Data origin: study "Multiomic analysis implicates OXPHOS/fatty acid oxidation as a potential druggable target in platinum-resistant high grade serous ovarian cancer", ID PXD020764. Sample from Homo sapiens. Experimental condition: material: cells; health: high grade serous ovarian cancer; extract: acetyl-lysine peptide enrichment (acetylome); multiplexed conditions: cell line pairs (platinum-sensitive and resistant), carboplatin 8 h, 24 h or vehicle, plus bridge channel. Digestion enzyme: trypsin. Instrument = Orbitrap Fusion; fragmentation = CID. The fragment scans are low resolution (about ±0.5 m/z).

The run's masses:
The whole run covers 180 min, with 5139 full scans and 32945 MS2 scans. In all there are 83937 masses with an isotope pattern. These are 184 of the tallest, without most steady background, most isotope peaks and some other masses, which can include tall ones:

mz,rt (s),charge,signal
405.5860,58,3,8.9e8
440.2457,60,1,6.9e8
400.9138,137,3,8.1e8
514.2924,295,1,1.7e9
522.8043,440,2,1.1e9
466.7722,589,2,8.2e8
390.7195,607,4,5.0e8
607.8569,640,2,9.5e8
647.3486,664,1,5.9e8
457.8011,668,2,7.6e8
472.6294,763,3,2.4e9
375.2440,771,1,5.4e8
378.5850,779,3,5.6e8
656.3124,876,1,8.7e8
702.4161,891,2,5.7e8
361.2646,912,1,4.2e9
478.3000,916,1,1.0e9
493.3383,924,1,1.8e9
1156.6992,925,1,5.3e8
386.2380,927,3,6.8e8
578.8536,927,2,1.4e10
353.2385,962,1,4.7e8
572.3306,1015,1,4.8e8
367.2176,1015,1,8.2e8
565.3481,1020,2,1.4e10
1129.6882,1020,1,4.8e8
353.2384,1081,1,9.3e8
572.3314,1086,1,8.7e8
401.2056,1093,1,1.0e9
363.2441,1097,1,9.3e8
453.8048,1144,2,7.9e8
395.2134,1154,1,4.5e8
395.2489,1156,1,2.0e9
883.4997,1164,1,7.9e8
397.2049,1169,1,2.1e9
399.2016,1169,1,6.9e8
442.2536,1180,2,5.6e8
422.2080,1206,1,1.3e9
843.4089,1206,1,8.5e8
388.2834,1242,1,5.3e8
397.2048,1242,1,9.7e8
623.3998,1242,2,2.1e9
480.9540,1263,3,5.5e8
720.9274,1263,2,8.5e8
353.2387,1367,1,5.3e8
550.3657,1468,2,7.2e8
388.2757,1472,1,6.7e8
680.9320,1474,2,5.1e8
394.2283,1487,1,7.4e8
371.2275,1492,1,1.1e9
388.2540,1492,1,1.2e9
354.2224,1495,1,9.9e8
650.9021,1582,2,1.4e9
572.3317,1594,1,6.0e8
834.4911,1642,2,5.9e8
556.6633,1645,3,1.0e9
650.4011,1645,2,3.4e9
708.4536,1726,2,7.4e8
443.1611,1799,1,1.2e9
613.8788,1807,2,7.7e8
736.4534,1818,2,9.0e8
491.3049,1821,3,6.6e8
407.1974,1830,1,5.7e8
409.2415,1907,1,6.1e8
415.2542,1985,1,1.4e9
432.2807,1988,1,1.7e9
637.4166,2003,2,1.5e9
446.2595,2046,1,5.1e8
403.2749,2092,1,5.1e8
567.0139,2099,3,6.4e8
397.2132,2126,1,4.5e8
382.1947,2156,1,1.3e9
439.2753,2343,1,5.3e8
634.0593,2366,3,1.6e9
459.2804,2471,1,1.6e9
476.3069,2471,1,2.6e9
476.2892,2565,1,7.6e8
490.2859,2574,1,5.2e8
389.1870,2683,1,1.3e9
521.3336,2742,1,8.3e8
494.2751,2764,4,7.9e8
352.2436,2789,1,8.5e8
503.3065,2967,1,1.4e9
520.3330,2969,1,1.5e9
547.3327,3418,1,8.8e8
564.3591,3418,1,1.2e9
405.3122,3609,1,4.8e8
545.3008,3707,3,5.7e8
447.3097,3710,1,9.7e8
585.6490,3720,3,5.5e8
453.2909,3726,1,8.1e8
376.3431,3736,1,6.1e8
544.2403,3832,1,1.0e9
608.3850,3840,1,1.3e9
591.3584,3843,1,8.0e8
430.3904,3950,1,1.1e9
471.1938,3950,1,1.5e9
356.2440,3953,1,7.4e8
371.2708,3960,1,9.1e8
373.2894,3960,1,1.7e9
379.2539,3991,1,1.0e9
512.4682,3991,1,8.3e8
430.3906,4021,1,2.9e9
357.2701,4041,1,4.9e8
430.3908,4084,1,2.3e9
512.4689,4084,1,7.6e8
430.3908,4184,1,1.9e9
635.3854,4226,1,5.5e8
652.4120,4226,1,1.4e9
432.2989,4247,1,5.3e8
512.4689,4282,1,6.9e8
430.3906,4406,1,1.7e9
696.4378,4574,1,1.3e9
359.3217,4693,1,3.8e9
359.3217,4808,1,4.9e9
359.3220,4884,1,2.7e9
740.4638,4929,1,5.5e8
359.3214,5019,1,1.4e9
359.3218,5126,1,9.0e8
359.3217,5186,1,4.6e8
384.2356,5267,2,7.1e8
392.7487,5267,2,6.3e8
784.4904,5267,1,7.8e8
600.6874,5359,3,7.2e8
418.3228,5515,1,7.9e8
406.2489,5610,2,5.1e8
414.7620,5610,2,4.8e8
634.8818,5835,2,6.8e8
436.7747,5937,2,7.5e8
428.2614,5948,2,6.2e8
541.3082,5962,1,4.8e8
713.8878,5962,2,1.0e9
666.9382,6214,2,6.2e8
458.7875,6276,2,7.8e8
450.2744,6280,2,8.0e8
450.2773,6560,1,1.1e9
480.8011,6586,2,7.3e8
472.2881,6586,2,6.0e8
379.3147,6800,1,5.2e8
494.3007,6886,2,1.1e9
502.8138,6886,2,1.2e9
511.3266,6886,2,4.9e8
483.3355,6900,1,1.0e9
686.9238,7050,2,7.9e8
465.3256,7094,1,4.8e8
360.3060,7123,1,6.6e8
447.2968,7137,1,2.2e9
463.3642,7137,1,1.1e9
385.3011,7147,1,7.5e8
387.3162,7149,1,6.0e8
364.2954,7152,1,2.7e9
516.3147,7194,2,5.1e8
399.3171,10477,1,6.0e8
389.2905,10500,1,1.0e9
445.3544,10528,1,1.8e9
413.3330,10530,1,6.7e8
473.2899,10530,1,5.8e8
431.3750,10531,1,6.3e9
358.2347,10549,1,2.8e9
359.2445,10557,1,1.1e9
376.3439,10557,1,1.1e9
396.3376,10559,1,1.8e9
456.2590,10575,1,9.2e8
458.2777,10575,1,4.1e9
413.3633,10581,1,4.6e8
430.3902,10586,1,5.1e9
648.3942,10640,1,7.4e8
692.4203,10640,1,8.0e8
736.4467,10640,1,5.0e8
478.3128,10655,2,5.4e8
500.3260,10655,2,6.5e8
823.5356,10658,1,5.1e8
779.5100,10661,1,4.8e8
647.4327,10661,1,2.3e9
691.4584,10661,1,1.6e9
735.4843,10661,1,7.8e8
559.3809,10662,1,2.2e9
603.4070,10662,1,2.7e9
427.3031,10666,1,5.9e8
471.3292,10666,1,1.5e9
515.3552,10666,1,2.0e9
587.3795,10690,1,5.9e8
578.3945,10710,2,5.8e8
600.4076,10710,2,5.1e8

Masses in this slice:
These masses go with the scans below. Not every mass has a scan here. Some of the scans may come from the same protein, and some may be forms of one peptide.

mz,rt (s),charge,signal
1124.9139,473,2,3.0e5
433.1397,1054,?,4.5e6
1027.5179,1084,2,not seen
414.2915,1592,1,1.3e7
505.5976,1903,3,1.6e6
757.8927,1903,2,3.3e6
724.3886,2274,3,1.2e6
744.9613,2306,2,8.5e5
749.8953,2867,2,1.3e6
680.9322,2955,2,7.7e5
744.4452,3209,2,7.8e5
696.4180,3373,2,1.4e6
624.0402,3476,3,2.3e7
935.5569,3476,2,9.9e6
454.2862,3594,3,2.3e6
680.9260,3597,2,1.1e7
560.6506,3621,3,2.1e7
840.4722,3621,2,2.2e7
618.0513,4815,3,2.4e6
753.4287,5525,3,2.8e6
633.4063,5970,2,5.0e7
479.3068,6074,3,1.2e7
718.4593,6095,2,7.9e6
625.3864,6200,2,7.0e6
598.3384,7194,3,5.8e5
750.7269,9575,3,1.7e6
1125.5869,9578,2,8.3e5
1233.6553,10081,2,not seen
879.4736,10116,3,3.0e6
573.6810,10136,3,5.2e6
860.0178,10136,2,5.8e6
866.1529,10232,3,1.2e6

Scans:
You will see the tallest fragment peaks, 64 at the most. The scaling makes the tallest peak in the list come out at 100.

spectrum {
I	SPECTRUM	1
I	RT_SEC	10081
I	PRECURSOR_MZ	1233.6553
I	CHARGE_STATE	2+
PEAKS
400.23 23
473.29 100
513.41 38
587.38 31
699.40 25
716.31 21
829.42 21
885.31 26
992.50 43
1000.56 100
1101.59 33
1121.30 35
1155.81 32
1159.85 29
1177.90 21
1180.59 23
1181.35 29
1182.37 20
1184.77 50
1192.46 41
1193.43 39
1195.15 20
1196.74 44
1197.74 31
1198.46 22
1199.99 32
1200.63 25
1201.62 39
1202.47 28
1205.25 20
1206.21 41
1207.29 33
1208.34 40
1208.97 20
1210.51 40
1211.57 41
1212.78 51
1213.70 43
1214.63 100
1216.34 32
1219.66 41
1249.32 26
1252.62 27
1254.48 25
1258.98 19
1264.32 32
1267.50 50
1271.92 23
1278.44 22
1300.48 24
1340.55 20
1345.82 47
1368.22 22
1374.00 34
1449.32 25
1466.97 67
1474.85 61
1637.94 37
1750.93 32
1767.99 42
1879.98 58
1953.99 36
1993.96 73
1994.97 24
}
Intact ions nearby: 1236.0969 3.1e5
What each peak is:
ion	m/z
b2	400.23
y2	473.29
b3	513.41
y3	587.38
b4	699.40
y4	716.31
y5	829.42
b6	885.31
y6	992.50
b7	1000.56
b8	1101.59
b9-H2O	1196.74
b9-H2O+i	1197.74
b9	1214.63
y8	1252.62
b10	1345.82
y10	1466.97
b11	1474.85
b12	1637.94
b13	1750.93
y13	1767.99
b14	1879.98
y14	1953.99
b15	1993.96
b15+i	1994.97
Peptide call: [+229.1629]-GIIWGEDTLMEYLENPK[+229.1629]
Posterior probability: 99%
Protein: Cytochrome c (CYCS, P99999)

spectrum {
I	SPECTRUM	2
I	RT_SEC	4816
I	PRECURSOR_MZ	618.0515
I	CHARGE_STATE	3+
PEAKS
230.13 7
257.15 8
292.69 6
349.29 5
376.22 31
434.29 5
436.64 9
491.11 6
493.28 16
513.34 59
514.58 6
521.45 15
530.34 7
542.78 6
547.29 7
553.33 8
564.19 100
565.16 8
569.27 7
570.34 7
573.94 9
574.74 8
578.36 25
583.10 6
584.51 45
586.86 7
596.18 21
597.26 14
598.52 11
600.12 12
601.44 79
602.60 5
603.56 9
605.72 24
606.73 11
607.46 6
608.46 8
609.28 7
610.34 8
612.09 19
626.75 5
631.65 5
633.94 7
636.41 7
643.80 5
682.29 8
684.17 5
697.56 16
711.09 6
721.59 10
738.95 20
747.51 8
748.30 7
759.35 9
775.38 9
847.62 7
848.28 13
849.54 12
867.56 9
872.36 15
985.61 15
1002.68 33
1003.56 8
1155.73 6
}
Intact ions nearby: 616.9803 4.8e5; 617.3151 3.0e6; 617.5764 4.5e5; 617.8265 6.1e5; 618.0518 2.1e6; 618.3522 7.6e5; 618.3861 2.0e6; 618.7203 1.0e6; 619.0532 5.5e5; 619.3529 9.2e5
What each peak is:
ion	m/z
y2²⁺	257.15
y3²⁺	292.69
y4²⁺	349.29
y1	376.22
y5²⁺	434.29
b6²⁺	436.64
y6²⁺	491.11
y2	513.34
b3	530.34
y7²⁺	547.29
b8²⁺	578.36
y3	584.51
y4 or y10²⁺	697.56
b11²⁺ or y11-H2O²⁺	738.95
b5	759.35
y5-H2O	849.54
y5	867.56
b6	872.36
b7	985.61
b8	1155.73
Peptide call: [+229.1629]-QTATQLLK[+42.0106]LAHK[+229.1629]
Posterior probability: 99%
Protein: Large ribosomal subunit protein eL8 (RPL7A, P62424)

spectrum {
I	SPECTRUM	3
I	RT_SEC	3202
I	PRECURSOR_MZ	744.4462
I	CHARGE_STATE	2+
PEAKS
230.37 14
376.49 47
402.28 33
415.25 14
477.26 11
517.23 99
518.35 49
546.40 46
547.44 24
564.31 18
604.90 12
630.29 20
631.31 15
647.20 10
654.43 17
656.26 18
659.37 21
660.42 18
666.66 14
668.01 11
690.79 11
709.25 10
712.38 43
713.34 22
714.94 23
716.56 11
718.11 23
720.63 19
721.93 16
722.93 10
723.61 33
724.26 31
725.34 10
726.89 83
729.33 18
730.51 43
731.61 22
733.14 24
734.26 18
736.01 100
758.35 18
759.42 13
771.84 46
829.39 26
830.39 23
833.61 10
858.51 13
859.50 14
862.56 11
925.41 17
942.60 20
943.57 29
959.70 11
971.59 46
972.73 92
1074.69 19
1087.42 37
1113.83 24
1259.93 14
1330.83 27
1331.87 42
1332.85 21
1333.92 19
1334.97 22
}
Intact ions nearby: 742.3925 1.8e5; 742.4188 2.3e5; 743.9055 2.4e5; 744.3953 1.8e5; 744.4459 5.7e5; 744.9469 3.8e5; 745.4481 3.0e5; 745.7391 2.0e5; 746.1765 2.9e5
What each peak is:
ion	m/z
b2	402.28
b3	517.23
y2	546.40
b4	630.29
y3	659.37
y4	730.51
y4+i	731.61
b5	758.35
b6	829.39
y5	858.51
b7-NH3	925.41
b7	942.60
y6	971.59
Peptide call: [+229.1629]-GDDLQAIK[+42.0106]K[+229.1629]
Posterior probability: 99%
Protein: Heterogeneous nuclear ribonucleoproteins C1/C2 (HNRNPC, P07910)

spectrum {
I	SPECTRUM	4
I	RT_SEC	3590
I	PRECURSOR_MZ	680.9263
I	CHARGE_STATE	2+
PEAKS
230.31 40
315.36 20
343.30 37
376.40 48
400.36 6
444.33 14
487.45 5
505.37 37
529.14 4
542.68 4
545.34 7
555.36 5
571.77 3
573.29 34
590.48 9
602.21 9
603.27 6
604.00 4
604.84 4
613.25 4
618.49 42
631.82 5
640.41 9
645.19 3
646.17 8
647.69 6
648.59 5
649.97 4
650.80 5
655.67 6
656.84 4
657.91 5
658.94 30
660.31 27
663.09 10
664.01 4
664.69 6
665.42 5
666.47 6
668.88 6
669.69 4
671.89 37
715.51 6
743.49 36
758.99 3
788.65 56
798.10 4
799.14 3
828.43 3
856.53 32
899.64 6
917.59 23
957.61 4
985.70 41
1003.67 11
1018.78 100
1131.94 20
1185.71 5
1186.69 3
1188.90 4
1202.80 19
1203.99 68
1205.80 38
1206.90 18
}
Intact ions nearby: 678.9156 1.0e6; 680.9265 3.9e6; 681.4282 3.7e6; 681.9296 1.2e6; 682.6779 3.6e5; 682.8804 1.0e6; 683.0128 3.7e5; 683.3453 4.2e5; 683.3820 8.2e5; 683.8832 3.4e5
What each peak is:
ion	m/z
a1	315.36
b1	343.30
y1	376.40
b2	444.33
y2-H2O	487.45
y2	505.37
a3	545.34
b3-H2O	555.36
b3	573.29
y3	618.49
parent-H2O²⁺	671.89
a4	715.51
b4	743.49
y4	788.65
b5	856.53
y5-H2O	899.64
y5	917.59
a6	957.61
b6	985.70
y6	1018.78
Peptide call: [+229.1629]-ITEK[+42.0106]LEK[+229.1629]
Posterior probability: 99%
Protein: SWI/SNF-related matrix-associated actin-dependent regulator of chromatin subfamily A member 4 (SMARCA4, P51532)

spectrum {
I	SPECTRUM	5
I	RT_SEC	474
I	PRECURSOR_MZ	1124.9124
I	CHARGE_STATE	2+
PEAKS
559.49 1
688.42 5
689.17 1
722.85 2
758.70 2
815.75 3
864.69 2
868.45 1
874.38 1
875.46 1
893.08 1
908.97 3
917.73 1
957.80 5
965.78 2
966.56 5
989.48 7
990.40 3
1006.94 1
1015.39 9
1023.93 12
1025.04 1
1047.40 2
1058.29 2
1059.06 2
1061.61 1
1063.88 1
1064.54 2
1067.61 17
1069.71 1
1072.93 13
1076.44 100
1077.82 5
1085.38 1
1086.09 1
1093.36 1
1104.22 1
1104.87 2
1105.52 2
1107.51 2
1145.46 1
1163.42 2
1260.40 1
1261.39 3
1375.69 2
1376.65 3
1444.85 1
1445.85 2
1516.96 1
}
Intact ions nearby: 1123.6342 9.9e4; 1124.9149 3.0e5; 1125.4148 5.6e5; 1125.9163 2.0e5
What each peak is: -
Peptide call: no peptide assigned

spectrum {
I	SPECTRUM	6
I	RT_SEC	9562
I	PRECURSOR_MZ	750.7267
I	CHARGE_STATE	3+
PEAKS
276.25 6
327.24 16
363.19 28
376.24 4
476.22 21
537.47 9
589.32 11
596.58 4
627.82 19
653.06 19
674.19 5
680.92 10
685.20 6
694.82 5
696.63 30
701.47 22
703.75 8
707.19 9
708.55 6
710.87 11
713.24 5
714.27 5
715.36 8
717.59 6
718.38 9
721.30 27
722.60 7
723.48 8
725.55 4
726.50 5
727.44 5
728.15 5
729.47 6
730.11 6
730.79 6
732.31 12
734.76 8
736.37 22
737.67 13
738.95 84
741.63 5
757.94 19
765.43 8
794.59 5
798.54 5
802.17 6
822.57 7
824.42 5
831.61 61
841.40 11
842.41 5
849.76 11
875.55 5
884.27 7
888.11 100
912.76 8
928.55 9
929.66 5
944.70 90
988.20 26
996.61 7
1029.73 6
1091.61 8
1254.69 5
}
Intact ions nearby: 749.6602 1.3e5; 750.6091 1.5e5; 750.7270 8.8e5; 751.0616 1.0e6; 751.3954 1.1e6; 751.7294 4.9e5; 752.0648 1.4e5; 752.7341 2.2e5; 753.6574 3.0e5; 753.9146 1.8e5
What each peak is:
ion	m/z
y2	276.25
y3	363.19
y4	476.22
b8-H2O²⁺	537.47
y5	589.32
b9²⁺	627.82
b10²⁺	701.47
y6-H2O	718.38
b4	721.30
y6	736.37
b11²⁺	757.94
y13²⁺	765.43
b12²⁺	831.61
b13²⁺	888.11
b14²⁺	944.70
b15²⁺	988.20
y8	996.61
b8	1091.61
Peptide call: [+229.1629]-TFNEPGSEYFIFLLSTR
Posterior probability: 99%
Protein: SWI/SNF-related matrix-associated actin-dependent regulator of chromatin subfamily A member 4 (SMARCA4, P51532)

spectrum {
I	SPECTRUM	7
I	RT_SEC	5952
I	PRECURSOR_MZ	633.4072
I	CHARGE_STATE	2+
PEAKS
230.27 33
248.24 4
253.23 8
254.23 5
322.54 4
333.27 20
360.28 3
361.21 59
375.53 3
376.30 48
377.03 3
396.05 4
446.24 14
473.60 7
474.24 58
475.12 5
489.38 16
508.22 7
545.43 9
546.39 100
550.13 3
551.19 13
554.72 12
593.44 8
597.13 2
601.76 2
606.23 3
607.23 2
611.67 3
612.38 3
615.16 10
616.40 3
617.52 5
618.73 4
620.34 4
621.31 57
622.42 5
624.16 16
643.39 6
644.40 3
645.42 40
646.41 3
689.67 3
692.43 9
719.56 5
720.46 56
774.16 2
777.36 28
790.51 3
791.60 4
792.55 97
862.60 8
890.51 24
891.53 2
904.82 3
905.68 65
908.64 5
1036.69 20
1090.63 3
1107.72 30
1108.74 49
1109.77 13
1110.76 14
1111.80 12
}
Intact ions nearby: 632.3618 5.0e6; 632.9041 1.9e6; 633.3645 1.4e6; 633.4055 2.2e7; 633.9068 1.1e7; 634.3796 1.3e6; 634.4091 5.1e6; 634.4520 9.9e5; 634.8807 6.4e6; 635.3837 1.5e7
What each peak is:
ion	m/z
a1	333.27
b1	361.21
y1	376.30
a2	446.24
b2	474.24
b2+i	475.12
y2	489.38
y3	546.39
a3	593.44
b3	621.31
b3+i	622.42
parent-H2O²⁺	624.16
y4	645.42
y4+i	646.41
a4	692.43
b4	720.46
b5	777.36
y5	792.55
a6	862.60
b6	890.51
b6+i	891.53
y6	905.68
Peptide call: [+229.1629]-MIFVGIK[+229.1629]
Posterior probability: 99%
Protein: Cytochrome c (CYCS, P99999)

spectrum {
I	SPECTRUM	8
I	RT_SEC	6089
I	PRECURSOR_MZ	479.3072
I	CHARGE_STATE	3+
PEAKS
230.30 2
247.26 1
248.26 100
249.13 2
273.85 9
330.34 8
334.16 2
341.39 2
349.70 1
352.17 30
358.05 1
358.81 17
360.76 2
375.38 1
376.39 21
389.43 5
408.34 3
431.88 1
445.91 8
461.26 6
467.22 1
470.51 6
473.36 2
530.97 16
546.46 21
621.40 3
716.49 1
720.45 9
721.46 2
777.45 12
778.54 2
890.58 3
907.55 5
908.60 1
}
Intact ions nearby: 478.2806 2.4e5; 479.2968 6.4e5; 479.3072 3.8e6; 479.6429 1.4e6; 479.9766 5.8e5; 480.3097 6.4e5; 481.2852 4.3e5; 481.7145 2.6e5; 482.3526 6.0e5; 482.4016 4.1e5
Against scan 7, the neutral mass is about 170.10 Da heavier. The peaks in common include that scan's b3, b4, b5, b6 and y1. Moved by the same mass: that scan's y3 to 716.49 (y4 here).
What each peak is:
ion	m/z
y2²⁺	273.85
y3²⁺	330.34
b4-H2O²⁺	352.17
y4²⁺	358.81
y1	376.39
b5²⁺	389.43
y5²⁺	408.34
b6²⁺	445.91
b7²⁺	530.97
y2	546.46
b3	621.40
y4	716.49
b4	720.45
b4+i	721.46
b5	777.45
b5+i	778.54
b6	890.58
Peptide call: [+229.1629]-MIFVGIK[+42.0106]K[+229.1629]
Posterior probability: 99%
Protein: Cytochrome c (CYCS, P99999)

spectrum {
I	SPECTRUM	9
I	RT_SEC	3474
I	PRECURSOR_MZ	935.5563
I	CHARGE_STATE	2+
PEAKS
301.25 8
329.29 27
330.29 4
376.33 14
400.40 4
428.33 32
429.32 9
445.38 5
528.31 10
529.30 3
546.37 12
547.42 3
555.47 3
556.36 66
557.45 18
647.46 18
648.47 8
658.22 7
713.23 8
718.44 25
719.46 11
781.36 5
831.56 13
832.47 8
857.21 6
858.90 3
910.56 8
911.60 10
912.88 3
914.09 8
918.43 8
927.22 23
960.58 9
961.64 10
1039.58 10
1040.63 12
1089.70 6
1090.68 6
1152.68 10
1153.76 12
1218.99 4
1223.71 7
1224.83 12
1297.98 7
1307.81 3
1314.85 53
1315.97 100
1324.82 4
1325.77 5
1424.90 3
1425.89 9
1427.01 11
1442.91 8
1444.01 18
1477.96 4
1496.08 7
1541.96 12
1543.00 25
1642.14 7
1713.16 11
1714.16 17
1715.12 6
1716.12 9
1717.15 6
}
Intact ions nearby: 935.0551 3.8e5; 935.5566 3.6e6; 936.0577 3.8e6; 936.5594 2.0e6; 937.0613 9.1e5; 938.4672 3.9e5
What each peak is:
ion	m/z
a1	301.25
b1	329.29
y1	376.33
a2	400.40
b2	428.33
b2+i	429.32
a3 or y2-H2O	528.31
y2	546.37
y2+i	547.42
b3	556.36
b3+i	557.45
y3	647.46
y3+i	648.47
y4	718.44
y4+i	719.46
b5	781.36
y5	831.56
y5+i	832.47
b6	910.56
y6	960.58
b7	1039.58
y7	1089.70
b8	1152.68
b9	1223.71
b10-NH3	1307.81
y9	1314.85
b10	1324.82
y10-H2O	1424.90
y10-NH3	1425.89
y10	1442.91
b11-NH3	1477.96
y11	1541.96
Peptide call: [+229.1629]-VVQPQEEIATK[+42.0106]K[+229.1629]
Posterior probability: 99%
Protein: Integrator complex subunit 4 (INTS4, Q96HW7)

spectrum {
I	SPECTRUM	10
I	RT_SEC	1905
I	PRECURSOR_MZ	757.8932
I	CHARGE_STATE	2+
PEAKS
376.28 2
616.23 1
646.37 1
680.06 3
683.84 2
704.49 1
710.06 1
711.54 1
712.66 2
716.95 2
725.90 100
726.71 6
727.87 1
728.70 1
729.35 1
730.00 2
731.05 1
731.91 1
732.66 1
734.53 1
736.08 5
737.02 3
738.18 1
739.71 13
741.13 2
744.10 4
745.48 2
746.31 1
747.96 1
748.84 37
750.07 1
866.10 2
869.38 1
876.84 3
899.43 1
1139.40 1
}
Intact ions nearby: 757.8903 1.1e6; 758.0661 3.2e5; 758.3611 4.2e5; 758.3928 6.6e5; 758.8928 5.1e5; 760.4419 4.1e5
What each peak is:
ion	m/z
y1	376.28
parent-H2O²⁺	748.84
Peptide call: [+229.1629]-DK[+42.0106]MC[+57.0215]SM[+15.9949]VK[+229.1629]
Posterior probability: 90%
Protein: Small ribosomal subunit protein eS1 (RPS3A, P61247)

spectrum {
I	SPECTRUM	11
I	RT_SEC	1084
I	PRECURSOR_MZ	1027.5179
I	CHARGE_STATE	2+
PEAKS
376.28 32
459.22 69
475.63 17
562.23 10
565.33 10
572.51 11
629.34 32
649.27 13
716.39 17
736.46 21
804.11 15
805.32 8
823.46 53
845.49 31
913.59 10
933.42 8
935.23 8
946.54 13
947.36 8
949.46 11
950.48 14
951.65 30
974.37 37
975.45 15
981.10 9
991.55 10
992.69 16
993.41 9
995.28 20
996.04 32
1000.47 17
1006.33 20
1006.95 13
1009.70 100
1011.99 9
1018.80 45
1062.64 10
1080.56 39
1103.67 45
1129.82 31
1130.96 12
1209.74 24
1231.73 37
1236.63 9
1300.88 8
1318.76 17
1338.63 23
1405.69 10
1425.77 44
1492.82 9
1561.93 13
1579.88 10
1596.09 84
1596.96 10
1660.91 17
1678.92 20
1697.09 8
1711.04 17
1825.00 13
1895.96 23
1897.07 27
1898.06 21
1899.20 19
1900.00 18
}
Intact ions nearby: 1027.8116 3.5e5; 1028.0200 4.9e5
What each peak is:
ion	m/z
y1	376.28
b2	459.22
y2	475.63
y3	562.23
b3	629.34
y4	649.27
b4	716.39
y5	736.46
y6	823.46
b5	845.49
a6	946.54
y7	951.65
b6	974.37
b6+i	975.45
parent-H2O²⁺	1018.80
y8-H2O	1062.64
y8	1080.56
b7	1103.67
y9	1209.74
b8	1231.73
b9	1318.76
y10	1338.63
b10	1405.69
y11	1425.77
b11	1492.82
b12	1579.88
y12	1596.09
y12+i	1596.96
b13-H2O	1660.91
b13	1678.92
y13	1711.04
Peptide call: [+229.1629]-NDK[+42.0106]SEEEQSSSSVK[+229.1629]
Posterior probability: 99%
Protein: Heterogeneous nuclear ribonucleoproteins C1/C2 (HNRNPC, P07910)

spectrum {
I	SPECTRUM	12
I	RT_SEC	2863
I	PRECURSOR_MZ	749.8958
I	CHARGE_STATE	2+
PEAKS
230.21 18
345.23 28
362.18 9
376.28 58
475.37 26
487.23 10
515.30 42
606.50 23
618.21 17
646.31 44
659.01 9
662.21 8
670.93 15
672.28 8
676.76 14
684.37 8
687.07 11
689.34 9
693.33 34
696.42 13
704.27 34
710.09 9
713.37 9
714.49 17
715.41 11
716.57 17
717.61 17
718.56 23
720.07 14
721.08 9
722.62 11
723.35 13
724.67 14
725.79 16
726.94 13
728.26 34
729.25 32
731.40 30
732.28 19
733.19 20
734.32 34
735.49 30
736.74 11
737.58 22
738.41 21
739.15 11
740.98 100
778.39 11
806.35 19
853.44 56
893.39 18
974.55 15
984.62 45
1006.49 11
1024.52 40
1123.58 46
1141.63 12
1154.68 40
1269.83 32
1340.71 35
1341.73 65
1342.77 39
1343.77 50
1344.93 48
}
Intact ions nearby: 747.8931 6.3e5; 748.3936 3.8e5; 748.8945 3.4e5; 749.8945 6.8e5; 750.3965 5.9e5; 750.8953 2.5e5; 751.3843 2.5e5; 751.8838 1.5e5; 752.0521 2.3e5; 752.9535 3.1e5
What each peak is:
ion	m/z
b1	345.23
y1	376.28
y2	475.37
a2	487.23
b2	515.30
y3	606.50
b3	646.31
y4	693.33
parent-H2O²⁺	740.98
a4	778.39
b4	806.35
y5	853.44
b5	893.39
y6	984.62
b6-H2O	1006.49
b6	1024.52
b7	1123.58
y7	1154.68
Peptide call: [+229.1629]-DK[+42.0106]MC[+57.0215]SMVK[+229.1629]
Posterior probability: 99%
Protein: Small ribosomal subunit protein eS1 (RPS3A, P61247)

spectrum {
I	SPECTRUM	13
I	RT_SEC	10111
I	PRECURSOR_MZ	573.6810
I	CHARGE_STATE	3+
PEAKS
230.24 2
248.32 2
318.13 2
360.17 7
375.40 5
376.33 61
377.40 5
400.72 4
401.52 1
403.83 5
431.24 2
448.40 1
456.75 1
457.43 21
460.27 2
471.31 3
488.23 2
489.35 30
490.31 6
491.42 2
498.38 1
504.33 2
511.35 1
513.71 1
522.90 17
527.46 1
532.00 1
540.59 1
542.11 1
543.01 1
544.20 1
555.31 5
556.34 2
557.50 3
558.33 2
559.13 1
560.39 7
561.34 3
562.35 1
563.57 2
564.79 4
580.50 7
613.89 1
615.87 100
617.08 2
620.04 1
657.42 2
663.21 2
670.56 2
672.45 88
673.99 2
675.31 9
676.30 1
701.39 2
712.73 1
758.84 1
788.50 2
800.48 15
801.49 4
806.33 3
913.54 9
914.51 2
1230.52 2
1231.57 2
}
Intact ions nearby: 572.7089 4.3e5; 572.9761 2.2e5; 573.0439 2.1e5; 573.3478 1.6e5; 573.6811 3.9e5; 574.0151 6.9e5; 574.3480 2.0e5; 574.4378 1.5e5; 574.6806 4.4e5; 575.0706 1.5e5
What each peak is:
ion	m/z
y1	376.33
y1+i	377.40
b6²⁺	400.72
y5²⁺	403.83
b7²⁺	457.43
y6²⁺	460.27
y2-H2O	471.31
y2	489.35
y2+i	490.31
b8²⁺	522.90
y8-H2O²⁺	557.50
y3	560.39
y3+i	561.34
b9²⁺	580.50
b10²⁺	615.87
y4-H2O	657.42
b11²⁺	672.45
y4	675.31
y4+i	676.30
b5	701.39
b6	800.48
b6+i	801.49
y5	806.33
b7	913.54
b7+i	914.51
Peptide call: [+229.1629]-PGGFLVIMDALK[+229.1629]
Posterior probability: 99%
Protein: Nicotinamide N-methyltransferase (NNMT, P40261)

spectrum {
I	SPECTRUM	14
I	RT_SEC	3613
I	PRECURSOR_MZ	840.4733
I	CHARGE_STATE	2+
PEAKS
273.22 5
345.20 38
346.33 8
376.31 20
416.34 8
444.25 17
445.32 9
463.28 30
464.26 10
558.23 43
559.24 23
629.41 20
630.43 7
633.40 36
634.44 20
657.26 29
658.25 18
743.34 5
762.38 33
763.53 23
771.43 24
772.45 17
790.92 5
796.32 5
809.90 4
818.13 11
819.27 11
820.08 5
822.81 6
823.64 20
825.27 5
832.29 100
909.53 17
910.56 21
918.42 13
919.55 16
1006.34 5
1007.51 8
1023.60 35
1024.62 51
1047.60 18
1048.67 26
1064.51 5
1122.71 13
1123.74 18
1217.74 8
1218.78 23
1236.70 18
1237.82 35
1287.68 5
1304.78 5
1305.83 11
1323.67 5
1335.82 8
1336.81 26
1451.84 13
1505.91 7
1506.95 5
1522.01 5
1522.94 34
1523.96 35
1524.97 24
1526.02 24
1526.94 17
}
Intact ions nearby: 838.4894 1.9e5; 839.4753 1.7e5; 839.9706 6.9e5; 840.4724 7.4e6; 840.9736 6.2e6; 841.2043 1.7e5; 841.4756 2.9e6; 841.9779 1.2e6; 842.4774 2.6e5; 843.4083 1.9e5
What each peak is:
ion	m/z
b1	345.20
y1	376.31
a2	416.34
b2	444.25
y2	463.28
y2+i	464.26
b3	558.23
a4	629.41
y3	633.40
y3+i	634.44
b4	657.26
a5	743.34
y4	762.38
b5	771.43
parent-NH3²⁺	832.29
y5	909.53
b6	918.42
y6	1023.60
b7	1047.60
y7	1122.71
b8	1217.74
y8	1236.70
b9-NH3	1287.68
b9	1304.78
y9	1335.82
Peptide call: [+229.1629]-DVNVNFEK[+42.0106]SK[+229.1629]
Posterior probability: 99%
Protein: Prostaglandin E synthase 3 (PTGES3, Q15185)

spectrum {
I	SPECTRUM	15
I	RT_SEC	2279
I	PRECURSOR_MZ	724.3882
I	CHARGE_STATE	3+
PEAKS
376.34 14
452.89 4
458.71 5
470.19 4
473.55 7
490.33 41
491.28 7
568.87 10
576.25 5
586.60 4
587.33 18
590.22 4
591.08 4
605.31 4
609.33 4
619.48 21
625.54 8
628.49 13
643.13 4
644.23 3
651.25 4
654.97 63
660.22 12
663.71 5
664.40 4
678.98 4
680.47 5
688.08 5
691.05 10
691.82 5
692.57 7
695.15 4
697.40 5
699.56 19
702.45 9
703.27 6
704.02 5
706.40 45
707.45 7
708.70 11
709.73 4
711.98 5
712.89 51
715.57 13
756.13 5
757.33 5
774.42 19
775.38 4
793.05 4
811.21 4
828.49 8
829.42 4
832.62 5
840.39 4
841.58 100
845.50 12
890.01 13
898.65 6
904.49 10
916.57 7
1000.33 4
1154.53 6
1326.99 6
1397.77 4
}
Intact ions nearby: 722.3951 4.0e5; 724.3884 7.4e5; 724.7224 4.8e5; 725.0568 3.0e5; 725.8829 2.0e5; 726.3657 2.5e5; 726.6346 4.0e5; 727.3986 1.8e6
What each peak is:
ion	m/z
y1	376.34
y2	490.33
y2+i	491.28
b9-H2O²⁺	568.87
b4	587.33
b10-H2O²⁺	619.48
b10²⁺	628.49
b11-H2O²⁺	654.97
y3	660.22
b12²⁺	699.56
y4	774.42
y4+i	775.38
y12²⁺	793.05
b14²⁺	841.58
y5	845.50
b7	904.49
y6	916.57
b9	1154.53
b12	1397.77
Peptide call: [+229.1629]-TGQAPGYSYTAANK[+42.0106]NK[+229.1629]
Posterior probability: 99%
Protein: Cytochrome c (CYCS, P99999)

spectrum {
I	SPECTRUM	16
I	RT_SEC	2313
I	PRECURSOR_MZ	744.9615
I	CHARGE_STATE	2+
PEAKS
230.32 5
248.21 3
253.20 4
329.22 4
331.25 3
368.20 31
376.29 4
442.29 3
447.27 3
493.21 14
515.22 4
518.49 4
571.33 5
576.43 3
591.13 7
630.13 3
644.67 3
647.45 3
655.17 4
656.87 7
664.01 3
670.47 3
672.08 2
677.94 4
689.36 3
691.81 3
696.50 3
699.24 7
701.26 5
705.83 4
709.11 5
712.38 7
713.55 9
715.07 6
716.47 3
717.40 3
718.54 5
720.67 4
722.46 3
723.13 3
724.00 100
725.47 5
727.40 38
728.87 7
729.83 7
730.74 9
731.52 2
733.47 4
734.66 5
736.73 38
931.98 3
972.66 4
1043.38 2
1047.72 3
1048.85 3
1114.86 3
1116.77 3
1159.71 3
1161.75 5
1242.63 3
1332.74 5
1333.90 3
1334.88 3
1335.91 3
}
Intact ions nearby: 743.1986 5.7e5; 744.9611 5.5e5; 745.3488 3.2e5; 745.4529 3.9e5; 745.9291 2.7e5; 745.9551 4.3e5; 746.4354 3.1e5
What each peak is:
ion	m/z
b1	329.22
y1	376.29
b2	442.29
y2	447.27
y3	518.49
y4-H2O	670.47
b5-H2O	712.38
b5-NH3	713.55
b5	730.74
y8	1047.72
Peptide call: [+229.1629]-VINSSAK[+42.0106]AAK[+229.1629]
Posterior probability: 90%
Protein: GA-binding protein alpha chain (GABPA, Q06546)

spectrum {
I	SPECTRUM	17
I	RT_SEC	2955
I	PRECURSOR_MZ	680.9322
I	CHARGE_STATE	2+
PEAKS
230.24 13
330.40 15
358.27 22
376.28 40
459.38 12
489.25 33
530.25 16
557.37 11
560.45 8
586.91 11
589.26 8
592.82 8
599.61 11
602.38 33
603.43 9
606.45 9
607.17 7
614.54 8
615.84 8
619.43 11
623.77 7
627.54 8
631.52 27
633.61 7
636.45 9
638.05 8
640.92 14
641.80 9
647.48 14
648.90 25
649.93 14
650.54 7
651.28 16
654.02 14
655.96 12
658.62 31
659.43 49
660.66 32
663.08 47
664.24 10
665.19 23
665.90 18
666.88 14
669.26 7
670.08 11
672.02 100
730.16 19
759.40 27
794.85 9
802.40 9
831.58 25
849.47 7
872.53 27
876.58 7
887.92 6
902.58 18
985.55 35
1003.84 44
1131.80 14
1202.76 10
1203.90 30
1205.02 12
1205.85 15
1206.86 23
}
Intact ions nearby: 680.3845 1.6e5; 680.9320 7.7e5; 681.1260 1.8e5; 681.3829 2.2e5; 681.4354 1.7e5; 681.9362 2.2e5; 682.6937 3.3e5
Against scan 2, the neutral mass is about 491.28 Da lighter. Recurring here: that scan's b3, b5, b6, b7 and y1.
What each peak is:
ion	m/z
b1	358.27
y1	376.28
b2	459.38
y2	489.25
b3	530.25
y3	602.38
y3+i	603.43
parent-H2O²⁺	672.02
b5	759.40
y5	831.58
b6	872.53
y6	902.58
b7	985.55
y7	1003.84
Peptide call: [+229.1629]-QTATQLLK[+229.1629]
Posterior probability: 99%
Protein: Large ribosomal subunit protein eL8 (RPL7A, P62424)

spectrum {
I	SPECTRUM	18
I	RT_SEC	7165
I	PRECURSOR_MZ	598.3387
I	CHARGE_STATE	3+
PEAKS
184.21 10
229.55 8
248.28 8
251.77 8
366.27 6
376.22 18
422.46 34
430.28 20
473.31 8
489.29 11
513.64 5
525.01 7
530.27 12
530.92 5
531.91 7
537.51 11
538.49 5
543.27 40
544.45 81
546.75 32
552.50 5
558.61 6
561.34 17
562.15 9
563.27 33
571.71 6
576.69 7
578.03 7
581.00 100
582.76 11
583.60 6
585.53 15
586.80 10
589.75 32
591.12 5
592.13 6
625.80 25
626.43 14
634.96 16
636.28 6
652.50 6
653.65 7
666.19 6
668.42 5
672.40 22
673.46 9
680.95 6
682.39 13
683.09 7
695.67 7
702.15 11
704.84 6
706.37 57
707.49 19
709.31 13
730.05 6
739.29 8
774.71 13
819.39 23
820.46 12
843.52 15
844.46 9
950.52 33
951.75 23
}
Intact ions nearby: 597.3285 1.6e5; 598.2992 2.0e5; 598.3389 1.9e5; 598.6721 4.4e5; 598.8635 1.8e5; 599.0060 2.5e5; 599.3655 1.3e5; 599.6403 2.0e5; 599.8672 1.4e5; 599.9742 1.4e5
What each peak is:
ion	m/z
y7²⁺	422.46
y4	430.28
y5 or b3	543.27
b7²⁺	544.45
y9²⁺	561.34
y10²⁺ or b8²⁺	625.80
b4	672.40
b4+i	673.46
b9²⁺	682.39
y6	706.37
y6+i	707.49
b11²⁺	774.71
b5	819.39
b5+i	820.46
y7	843.52
y7+i	844.46
b6	950.52
Peptide call: [+229.1629]-LTVEFMHYIIAAR
Posterior probability: 99%
Protein: Pescadillo homolog (PES1, O00541)

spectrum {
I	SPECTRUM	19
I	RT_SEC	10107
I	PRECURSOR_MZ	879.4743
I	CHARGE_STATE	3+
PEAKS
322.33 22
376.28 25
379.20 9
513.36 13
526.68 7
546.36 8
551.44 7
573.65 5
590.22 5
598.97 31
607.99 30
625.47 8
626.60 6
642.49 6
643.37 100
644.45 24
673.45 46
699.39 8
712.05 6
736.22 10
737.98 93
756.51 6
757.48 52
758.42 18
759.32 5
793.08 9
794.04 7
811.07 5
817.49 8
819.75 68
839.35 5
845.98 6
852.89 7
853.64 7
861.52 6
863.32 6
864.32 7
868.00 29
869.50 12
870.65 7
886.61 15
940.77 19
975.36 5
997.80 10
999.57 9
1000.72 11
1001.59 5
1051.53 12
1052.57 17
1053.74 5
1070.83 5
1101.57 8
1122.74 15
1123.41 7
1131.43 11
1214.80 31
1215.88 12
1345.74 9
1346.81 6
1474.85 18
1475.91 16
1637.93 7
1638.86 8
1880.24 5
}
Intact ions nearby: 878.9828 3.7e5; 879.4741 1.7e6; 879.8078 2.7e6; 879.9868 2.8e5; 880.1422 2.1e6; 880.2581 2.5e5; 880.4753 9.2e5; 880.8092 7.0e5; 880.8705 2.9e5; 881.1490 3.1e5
Relative to scan 1, this peptide measures about 170.11 Da heavier. The peaks in common include scan 1's b3, b4, b7, b8, b9, b10, b11 and b12. Moved by the same mass: that scan's y2 to 643.37 (y3 here), y3 to 757.48 (y4 here), y4 to 886.61 (y5 here), y5 to 999.57 (y6 here).
What each peak is:
ion	m/z
y3²⁺	322.33
y1	376.28
y4²⁺ or b5²⁺	379.20
b3	513.36
y2	546.36
b9-H2O²⁺	598.97
b9²⁺	607.99
y3-H2O	625.47
y3	643.37
y3+i	644.45
b10²⁺	673.45
b4	699.39
y9²⁺	712.05
b11²⁺	737.98
b5	756.51
y4	757.48
y4+i	758.42
b12²⁺	819.75
y5-NH3	869.50
y5-NH3+i	870.65
y5	886.61
b14²⁺	940.77
b15²⁺	997.80
y6	999.57
b7	1000.72
b7+i	1001.59
b8	1101.57
b17²⁺	1131.43
b9	1214.80
b9+i	1215.88
b10	1345.74
b10+i	1346.81
b11	1474.85
b11+i	1475.91
b12	1637.93
b12+i	1638.86
Peptide call: [+229.1629]-GIIWGEDTLMEYLENPK[+42.0106]K[+229.1629]
Posterior probability: 99%
Protein: Cytochrome c (CYCS, P99999)

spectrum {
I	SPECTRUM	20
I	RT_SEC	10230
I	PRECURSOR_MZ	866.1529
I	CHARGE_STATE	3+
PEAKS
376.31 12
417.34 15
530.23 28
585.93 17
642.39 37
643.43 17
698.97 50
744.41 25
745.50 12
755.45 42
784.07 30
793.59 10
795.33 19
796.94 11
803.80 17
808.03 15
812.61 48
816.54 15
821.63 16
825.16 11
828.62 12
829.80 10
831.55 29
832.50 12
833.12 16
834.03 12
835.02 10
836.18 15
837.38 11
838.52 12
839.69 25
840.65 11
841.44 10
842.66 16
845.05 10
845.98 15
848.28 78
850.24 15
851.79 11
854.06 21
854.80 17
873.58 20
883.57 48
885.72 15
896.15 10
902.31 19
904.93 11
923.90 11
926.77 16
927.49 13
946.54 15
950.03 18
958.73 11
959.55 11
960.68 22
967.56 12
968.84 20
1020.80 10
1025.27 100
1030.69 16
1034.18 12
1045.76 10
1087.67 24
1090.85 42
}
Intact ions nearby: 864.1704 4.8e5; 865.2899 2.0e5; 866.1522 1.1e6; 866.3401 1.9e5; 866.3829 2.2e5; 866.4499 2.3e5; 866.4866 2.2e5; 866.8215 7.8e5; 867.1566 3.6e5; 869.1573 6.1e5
What each peak is:
ion	m/z
y3	417.34
y4	530.23
b10²⁺	642.39
b11²⁺	698.97
y6	744.41
b12²⁺	755.45
b13²⁺	784.07
b14²⁺	812.61
y7	831.55
y7+i	832.50
b15²⁺	848.28
b6	873.58
b16²⁺	883.57
y18²⁺	926.77
b7	960.68
b19-H2O²⁺	1025.27
y10	1030.69
b19²⁺	1034.18
y11	1087.67
b20²⁺	1090.85
Peptide call: [+229.1629]-NAQMAQSPILLLGGAASTLLQNR
Posterior probability: 99%
Protein: 2-hydroxyacyl-CoA lyase 2 (ILVBL, A1L0T0)

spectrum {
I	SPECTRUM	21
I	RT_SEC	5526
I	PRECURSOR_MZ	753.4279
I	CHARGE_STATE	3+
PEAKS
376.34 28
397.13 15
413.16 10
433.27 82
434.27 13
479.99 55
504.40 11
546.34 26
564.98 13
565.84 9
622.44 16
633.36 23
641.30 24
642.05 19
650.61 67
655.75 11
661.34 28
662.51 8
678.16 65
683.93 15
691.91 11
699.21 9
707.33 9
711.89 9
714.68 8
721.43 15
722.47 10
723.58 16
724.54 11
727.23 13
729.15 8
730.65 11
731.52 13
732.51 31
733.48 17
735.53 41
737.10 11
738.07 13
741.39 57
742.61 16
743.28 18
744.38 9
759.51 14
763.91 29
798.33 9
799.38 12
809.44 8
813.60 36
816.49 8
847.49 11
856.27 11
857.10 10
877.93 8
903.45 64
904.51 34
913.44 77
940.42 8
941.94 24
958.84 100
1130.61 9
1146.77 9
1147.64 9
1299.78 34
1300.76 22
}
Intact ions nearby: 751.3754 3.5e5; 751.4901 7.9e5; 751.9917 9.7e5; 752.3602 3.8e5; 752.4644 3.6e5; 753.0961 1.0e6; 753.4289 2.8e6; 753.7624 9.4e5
What each peak is:
ion	m/z
y1	376.34
y2	504.40
y7²⁺	564.98
b9²⁺	622.44
y3	633.36
y4	732.51
y4+i	733.48
b11²⁺ or y11-H2O²⁺	763.91
b12²⁺	813.60
b13²⁺	877.93
b14²⁺	941.94
y14²⁺	958.84
b8	1130.61
Peptide call: [+229.1629]-LNEQASEEILK[+42.0106]VEQK[+229.1629]
Posterior probability: 98%
Protein: Protein SET (SET, Q01105)

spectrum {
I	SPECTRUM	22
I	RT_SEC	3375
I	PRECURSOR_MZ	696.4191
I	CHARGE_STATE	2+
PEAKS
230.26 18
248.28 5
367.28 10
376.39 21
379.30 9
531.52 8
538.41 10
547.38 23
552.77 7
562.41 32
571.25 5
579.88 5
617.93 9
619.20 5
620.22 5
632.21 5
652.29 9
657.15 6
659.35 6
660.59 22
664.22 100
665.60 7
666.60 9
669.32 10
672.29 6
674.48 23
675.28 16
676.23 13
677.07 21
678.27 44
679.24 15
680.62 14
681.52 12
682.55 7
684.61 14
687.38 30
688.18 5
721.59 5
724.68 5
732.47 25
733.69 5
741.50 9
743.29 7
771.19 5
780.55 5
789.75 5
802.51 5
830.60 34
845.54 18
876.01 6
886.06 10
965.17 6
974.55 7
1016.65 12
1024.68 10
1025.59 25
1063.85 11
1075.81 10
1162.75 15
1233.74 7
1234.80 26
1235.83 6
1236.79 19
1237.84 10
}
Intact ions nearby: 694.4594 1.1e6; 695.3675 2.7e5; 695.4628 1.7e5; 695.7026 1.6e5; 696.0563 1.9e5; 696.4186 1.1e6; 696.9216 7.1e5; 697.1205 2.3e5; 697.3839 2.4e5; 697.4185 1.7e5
What each peak is:
ion	m/z
y1	376.39
y6²⁺	538.41
b3	547.38
y2	562.41
b4	660.59
parent-H2O²⁺	687.38
y3	732.47
a5	802.51
b5	830.60
y4	845.54
y5	974.55
b6	1016.65
y6	1075.81
Peptide call: [+229.1629]-STEIK[+42.0106]WK[+229.1629]
Posterior probability: 99%
Protein: Protein SET (SET, Q01105)

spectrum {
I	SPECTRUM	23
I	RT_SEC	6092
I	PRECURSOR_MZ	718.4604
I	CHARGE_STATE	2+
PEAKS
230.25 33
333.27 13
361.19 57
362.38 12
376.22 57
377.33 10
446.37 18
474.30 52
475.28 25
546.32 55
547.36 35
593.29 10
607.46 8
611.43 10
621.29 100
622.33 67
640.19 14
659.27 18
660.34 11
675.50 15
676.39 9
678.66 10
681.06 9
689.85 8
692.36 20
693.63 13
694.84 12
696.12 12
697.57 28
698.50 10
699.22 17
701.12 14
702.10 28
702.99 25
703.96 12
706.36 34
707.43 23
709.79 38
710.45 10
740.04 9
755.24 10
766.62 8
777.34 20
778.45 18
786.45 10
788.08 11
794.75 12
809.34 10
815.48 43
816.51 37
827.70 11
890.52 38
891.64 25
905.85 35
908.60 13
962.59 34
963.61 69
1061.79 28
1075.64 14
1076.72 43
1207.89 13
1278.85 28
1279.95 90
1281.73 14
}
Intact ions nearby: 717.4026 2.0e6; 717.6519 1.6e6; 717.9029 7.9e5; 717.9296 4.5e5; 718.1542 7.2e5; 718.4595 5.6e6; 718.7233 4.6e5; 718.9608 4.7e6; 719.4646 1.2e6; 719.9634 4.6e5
Same neutral mass as scan 8, at another charge and at about the same time. The peaks in common include that scan's b3, b5, b6, y1 and y2.
What each peak is:
ion	m/z
a1	333.27
b1	361.19
b1+i	362.38
y1	376.22
y1+i	377.33
a2	446.37
b2	474.30
y2	546.32
a3	593.29
b3	621.29
a4	692.36
parent-H2O²⁺	709.79
b5	777.34
y5	815.48
b6	890.52
b6+i	891.64
y6	962.59
y7	1075.64
Peptide call: [+229.1629]-MIFVGIK[+42.0106]K[+229.1629]
Posterior probability: 99%
Protein: Cytochrome c (CYCS, P99999)

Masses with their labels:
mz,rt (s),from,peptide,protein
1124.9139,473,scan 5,unassigned,-
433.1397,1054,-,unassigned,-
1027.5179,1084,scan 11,[+229.1629]-NDK[+42.0106]SEEEQSSSSVK[+229.1629],HNRNPC
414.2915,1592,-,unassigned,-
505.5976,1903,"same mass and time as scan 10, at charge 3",[+229.1629]-DK[+42.0106]MC[+57.0215]SM[+15.9949]VK[+229.1629],RPS3A
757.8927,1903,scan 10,[+229.1629]-DK[+42.0106]MC[+57.0215]SM[+15.9949]VK[+229.1629],RPS3A
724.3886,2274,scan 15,[+229.1629]-TGQAPGYSYTAANK[+42.0106]NK[+229.1629],CYCS
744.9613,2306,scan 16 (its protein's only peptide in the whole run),[+229.1629]-VINSSAK[+42.0106]AAK[+229.1629],GABPA (rests on one peptide)
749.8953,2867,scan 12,[+229.1629]-DK[+42.0106]MC[+57.0215]SMVK[+229.1629],RPS3A
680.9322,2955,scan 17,[+229.1629]-QTATQLLK[+229.1629],RPL7A
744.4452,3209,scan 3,[+229.1629]-GDDLQAIK[+42.0106]K[+229.1629],HNRNPC
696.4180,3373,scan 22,[+229.1629]-STEIK[+42.0106]WK[+229.1629],SET
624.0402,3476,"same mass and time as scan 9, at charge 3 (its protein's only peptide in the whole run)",[+229.1629]-VVQPQEEIATK[+42.0106]K[+229.1629],INTS4 (rests on one peptide)
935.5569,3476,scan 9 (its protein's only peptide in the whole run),[+229.1629]-VVQPQEEIATK[+42.0106]K[+229.1629],INTS4 (rests on one peptide)
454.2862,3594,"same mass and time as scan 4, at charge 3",[+229.1629]-ITEK[+42.0106]LEK[+229.1629],SMARCA4
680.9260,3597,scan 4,[+229.1629]-ITEK[+42.0106]LEK[+229.1629],SMARCA4
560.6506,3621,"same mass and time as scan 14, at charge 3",[+229.1629]-DVNVNFEK[+42.0106]SK[+229.1629],PTGES3
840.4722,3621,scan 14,[+229.1629]-DVNVNFEK[+42.0106]SK[+229.1629],PTGES3
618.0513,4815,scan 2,[+229.1629]-QTATQLLK[+42.0106]LAHK[+229.1629],RPL7A
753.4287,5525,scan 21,[+229.1629]-LNEQASEEILK[+42.0106]VEQK[+229.1629],SET
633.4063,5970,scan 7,[+229.1629]-MIFVGIK[+229.1629],CYCS
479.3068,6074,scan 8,[+229.1629]-MIFVGIK[+42.0106]K[+229.1629],CYCS
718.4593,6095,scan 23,[+229.1629]-MIFVGIK[+42.0106]K[+229.1629],CYCS
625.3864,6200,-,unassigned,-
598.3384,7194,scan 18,[+229.1629]-LTVEFMHYIIAAR,PES1
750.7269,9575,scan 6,[+229.1629]-TFNEPGSEYFIFLLSTR,SMARCA4
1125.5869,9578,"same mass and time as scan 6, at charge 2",[+229.1629]-TFNEPGSEYFIFLLSTR,SMARCA4
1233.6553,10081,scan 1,[+229.1629]-GIIWGEDTLMEYLENPK[+229.1629],CYCS
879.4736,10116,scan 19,[+229.1629]-GIIWGEDTLMEYLENPK[+42.0106]K[+229.1629],CYCS
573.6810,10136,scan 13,[+229.1629]-PGGFLVIMDALK[+229.1629],NNMT
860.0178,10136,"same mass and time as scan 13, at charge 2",[+229.1629]-PGGFLVIMDALK[+229.1629],NNMT
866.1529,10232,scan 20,[+229.1629]-NAQMAQSPILLLGGAASTLLQNR,ILVBL

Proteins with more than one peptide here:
- Scans 1, 7, 8, 15, 19 and 23: 5 peptides of Cytochrome c (CYCS, P99999). These scans cover residues 41-74 and 81-88 of its 105 residues.
- Scans 2 and 17: 2 peptides of Large ribosomal subunit protein eL8 (RPL7A, P62424). These scans cover residues 90-101 of its 266 residues.
- Scans 3 and 11: 2 peptides of Heterogeneous nuclear ribonucleoproteins C1/C2 (HNRNPC, P07910). These scans cover residues 190-198 and 230-243 of its 306 residues.
- Scans 4 and 6: 2 peptides of SWI/SNF-related matrix-associated actin-dependent regulator of chromatin subfamily A member 4 (SMARCA4, P51532). These scans cover residues 452-458 and 1141-1157 of its 1647 residues.
- Scans 21 and 22: 2 peptides of Protein SET (SET, Q01105). These scans cover residues 58-72 and 168-174 of its 290 residues.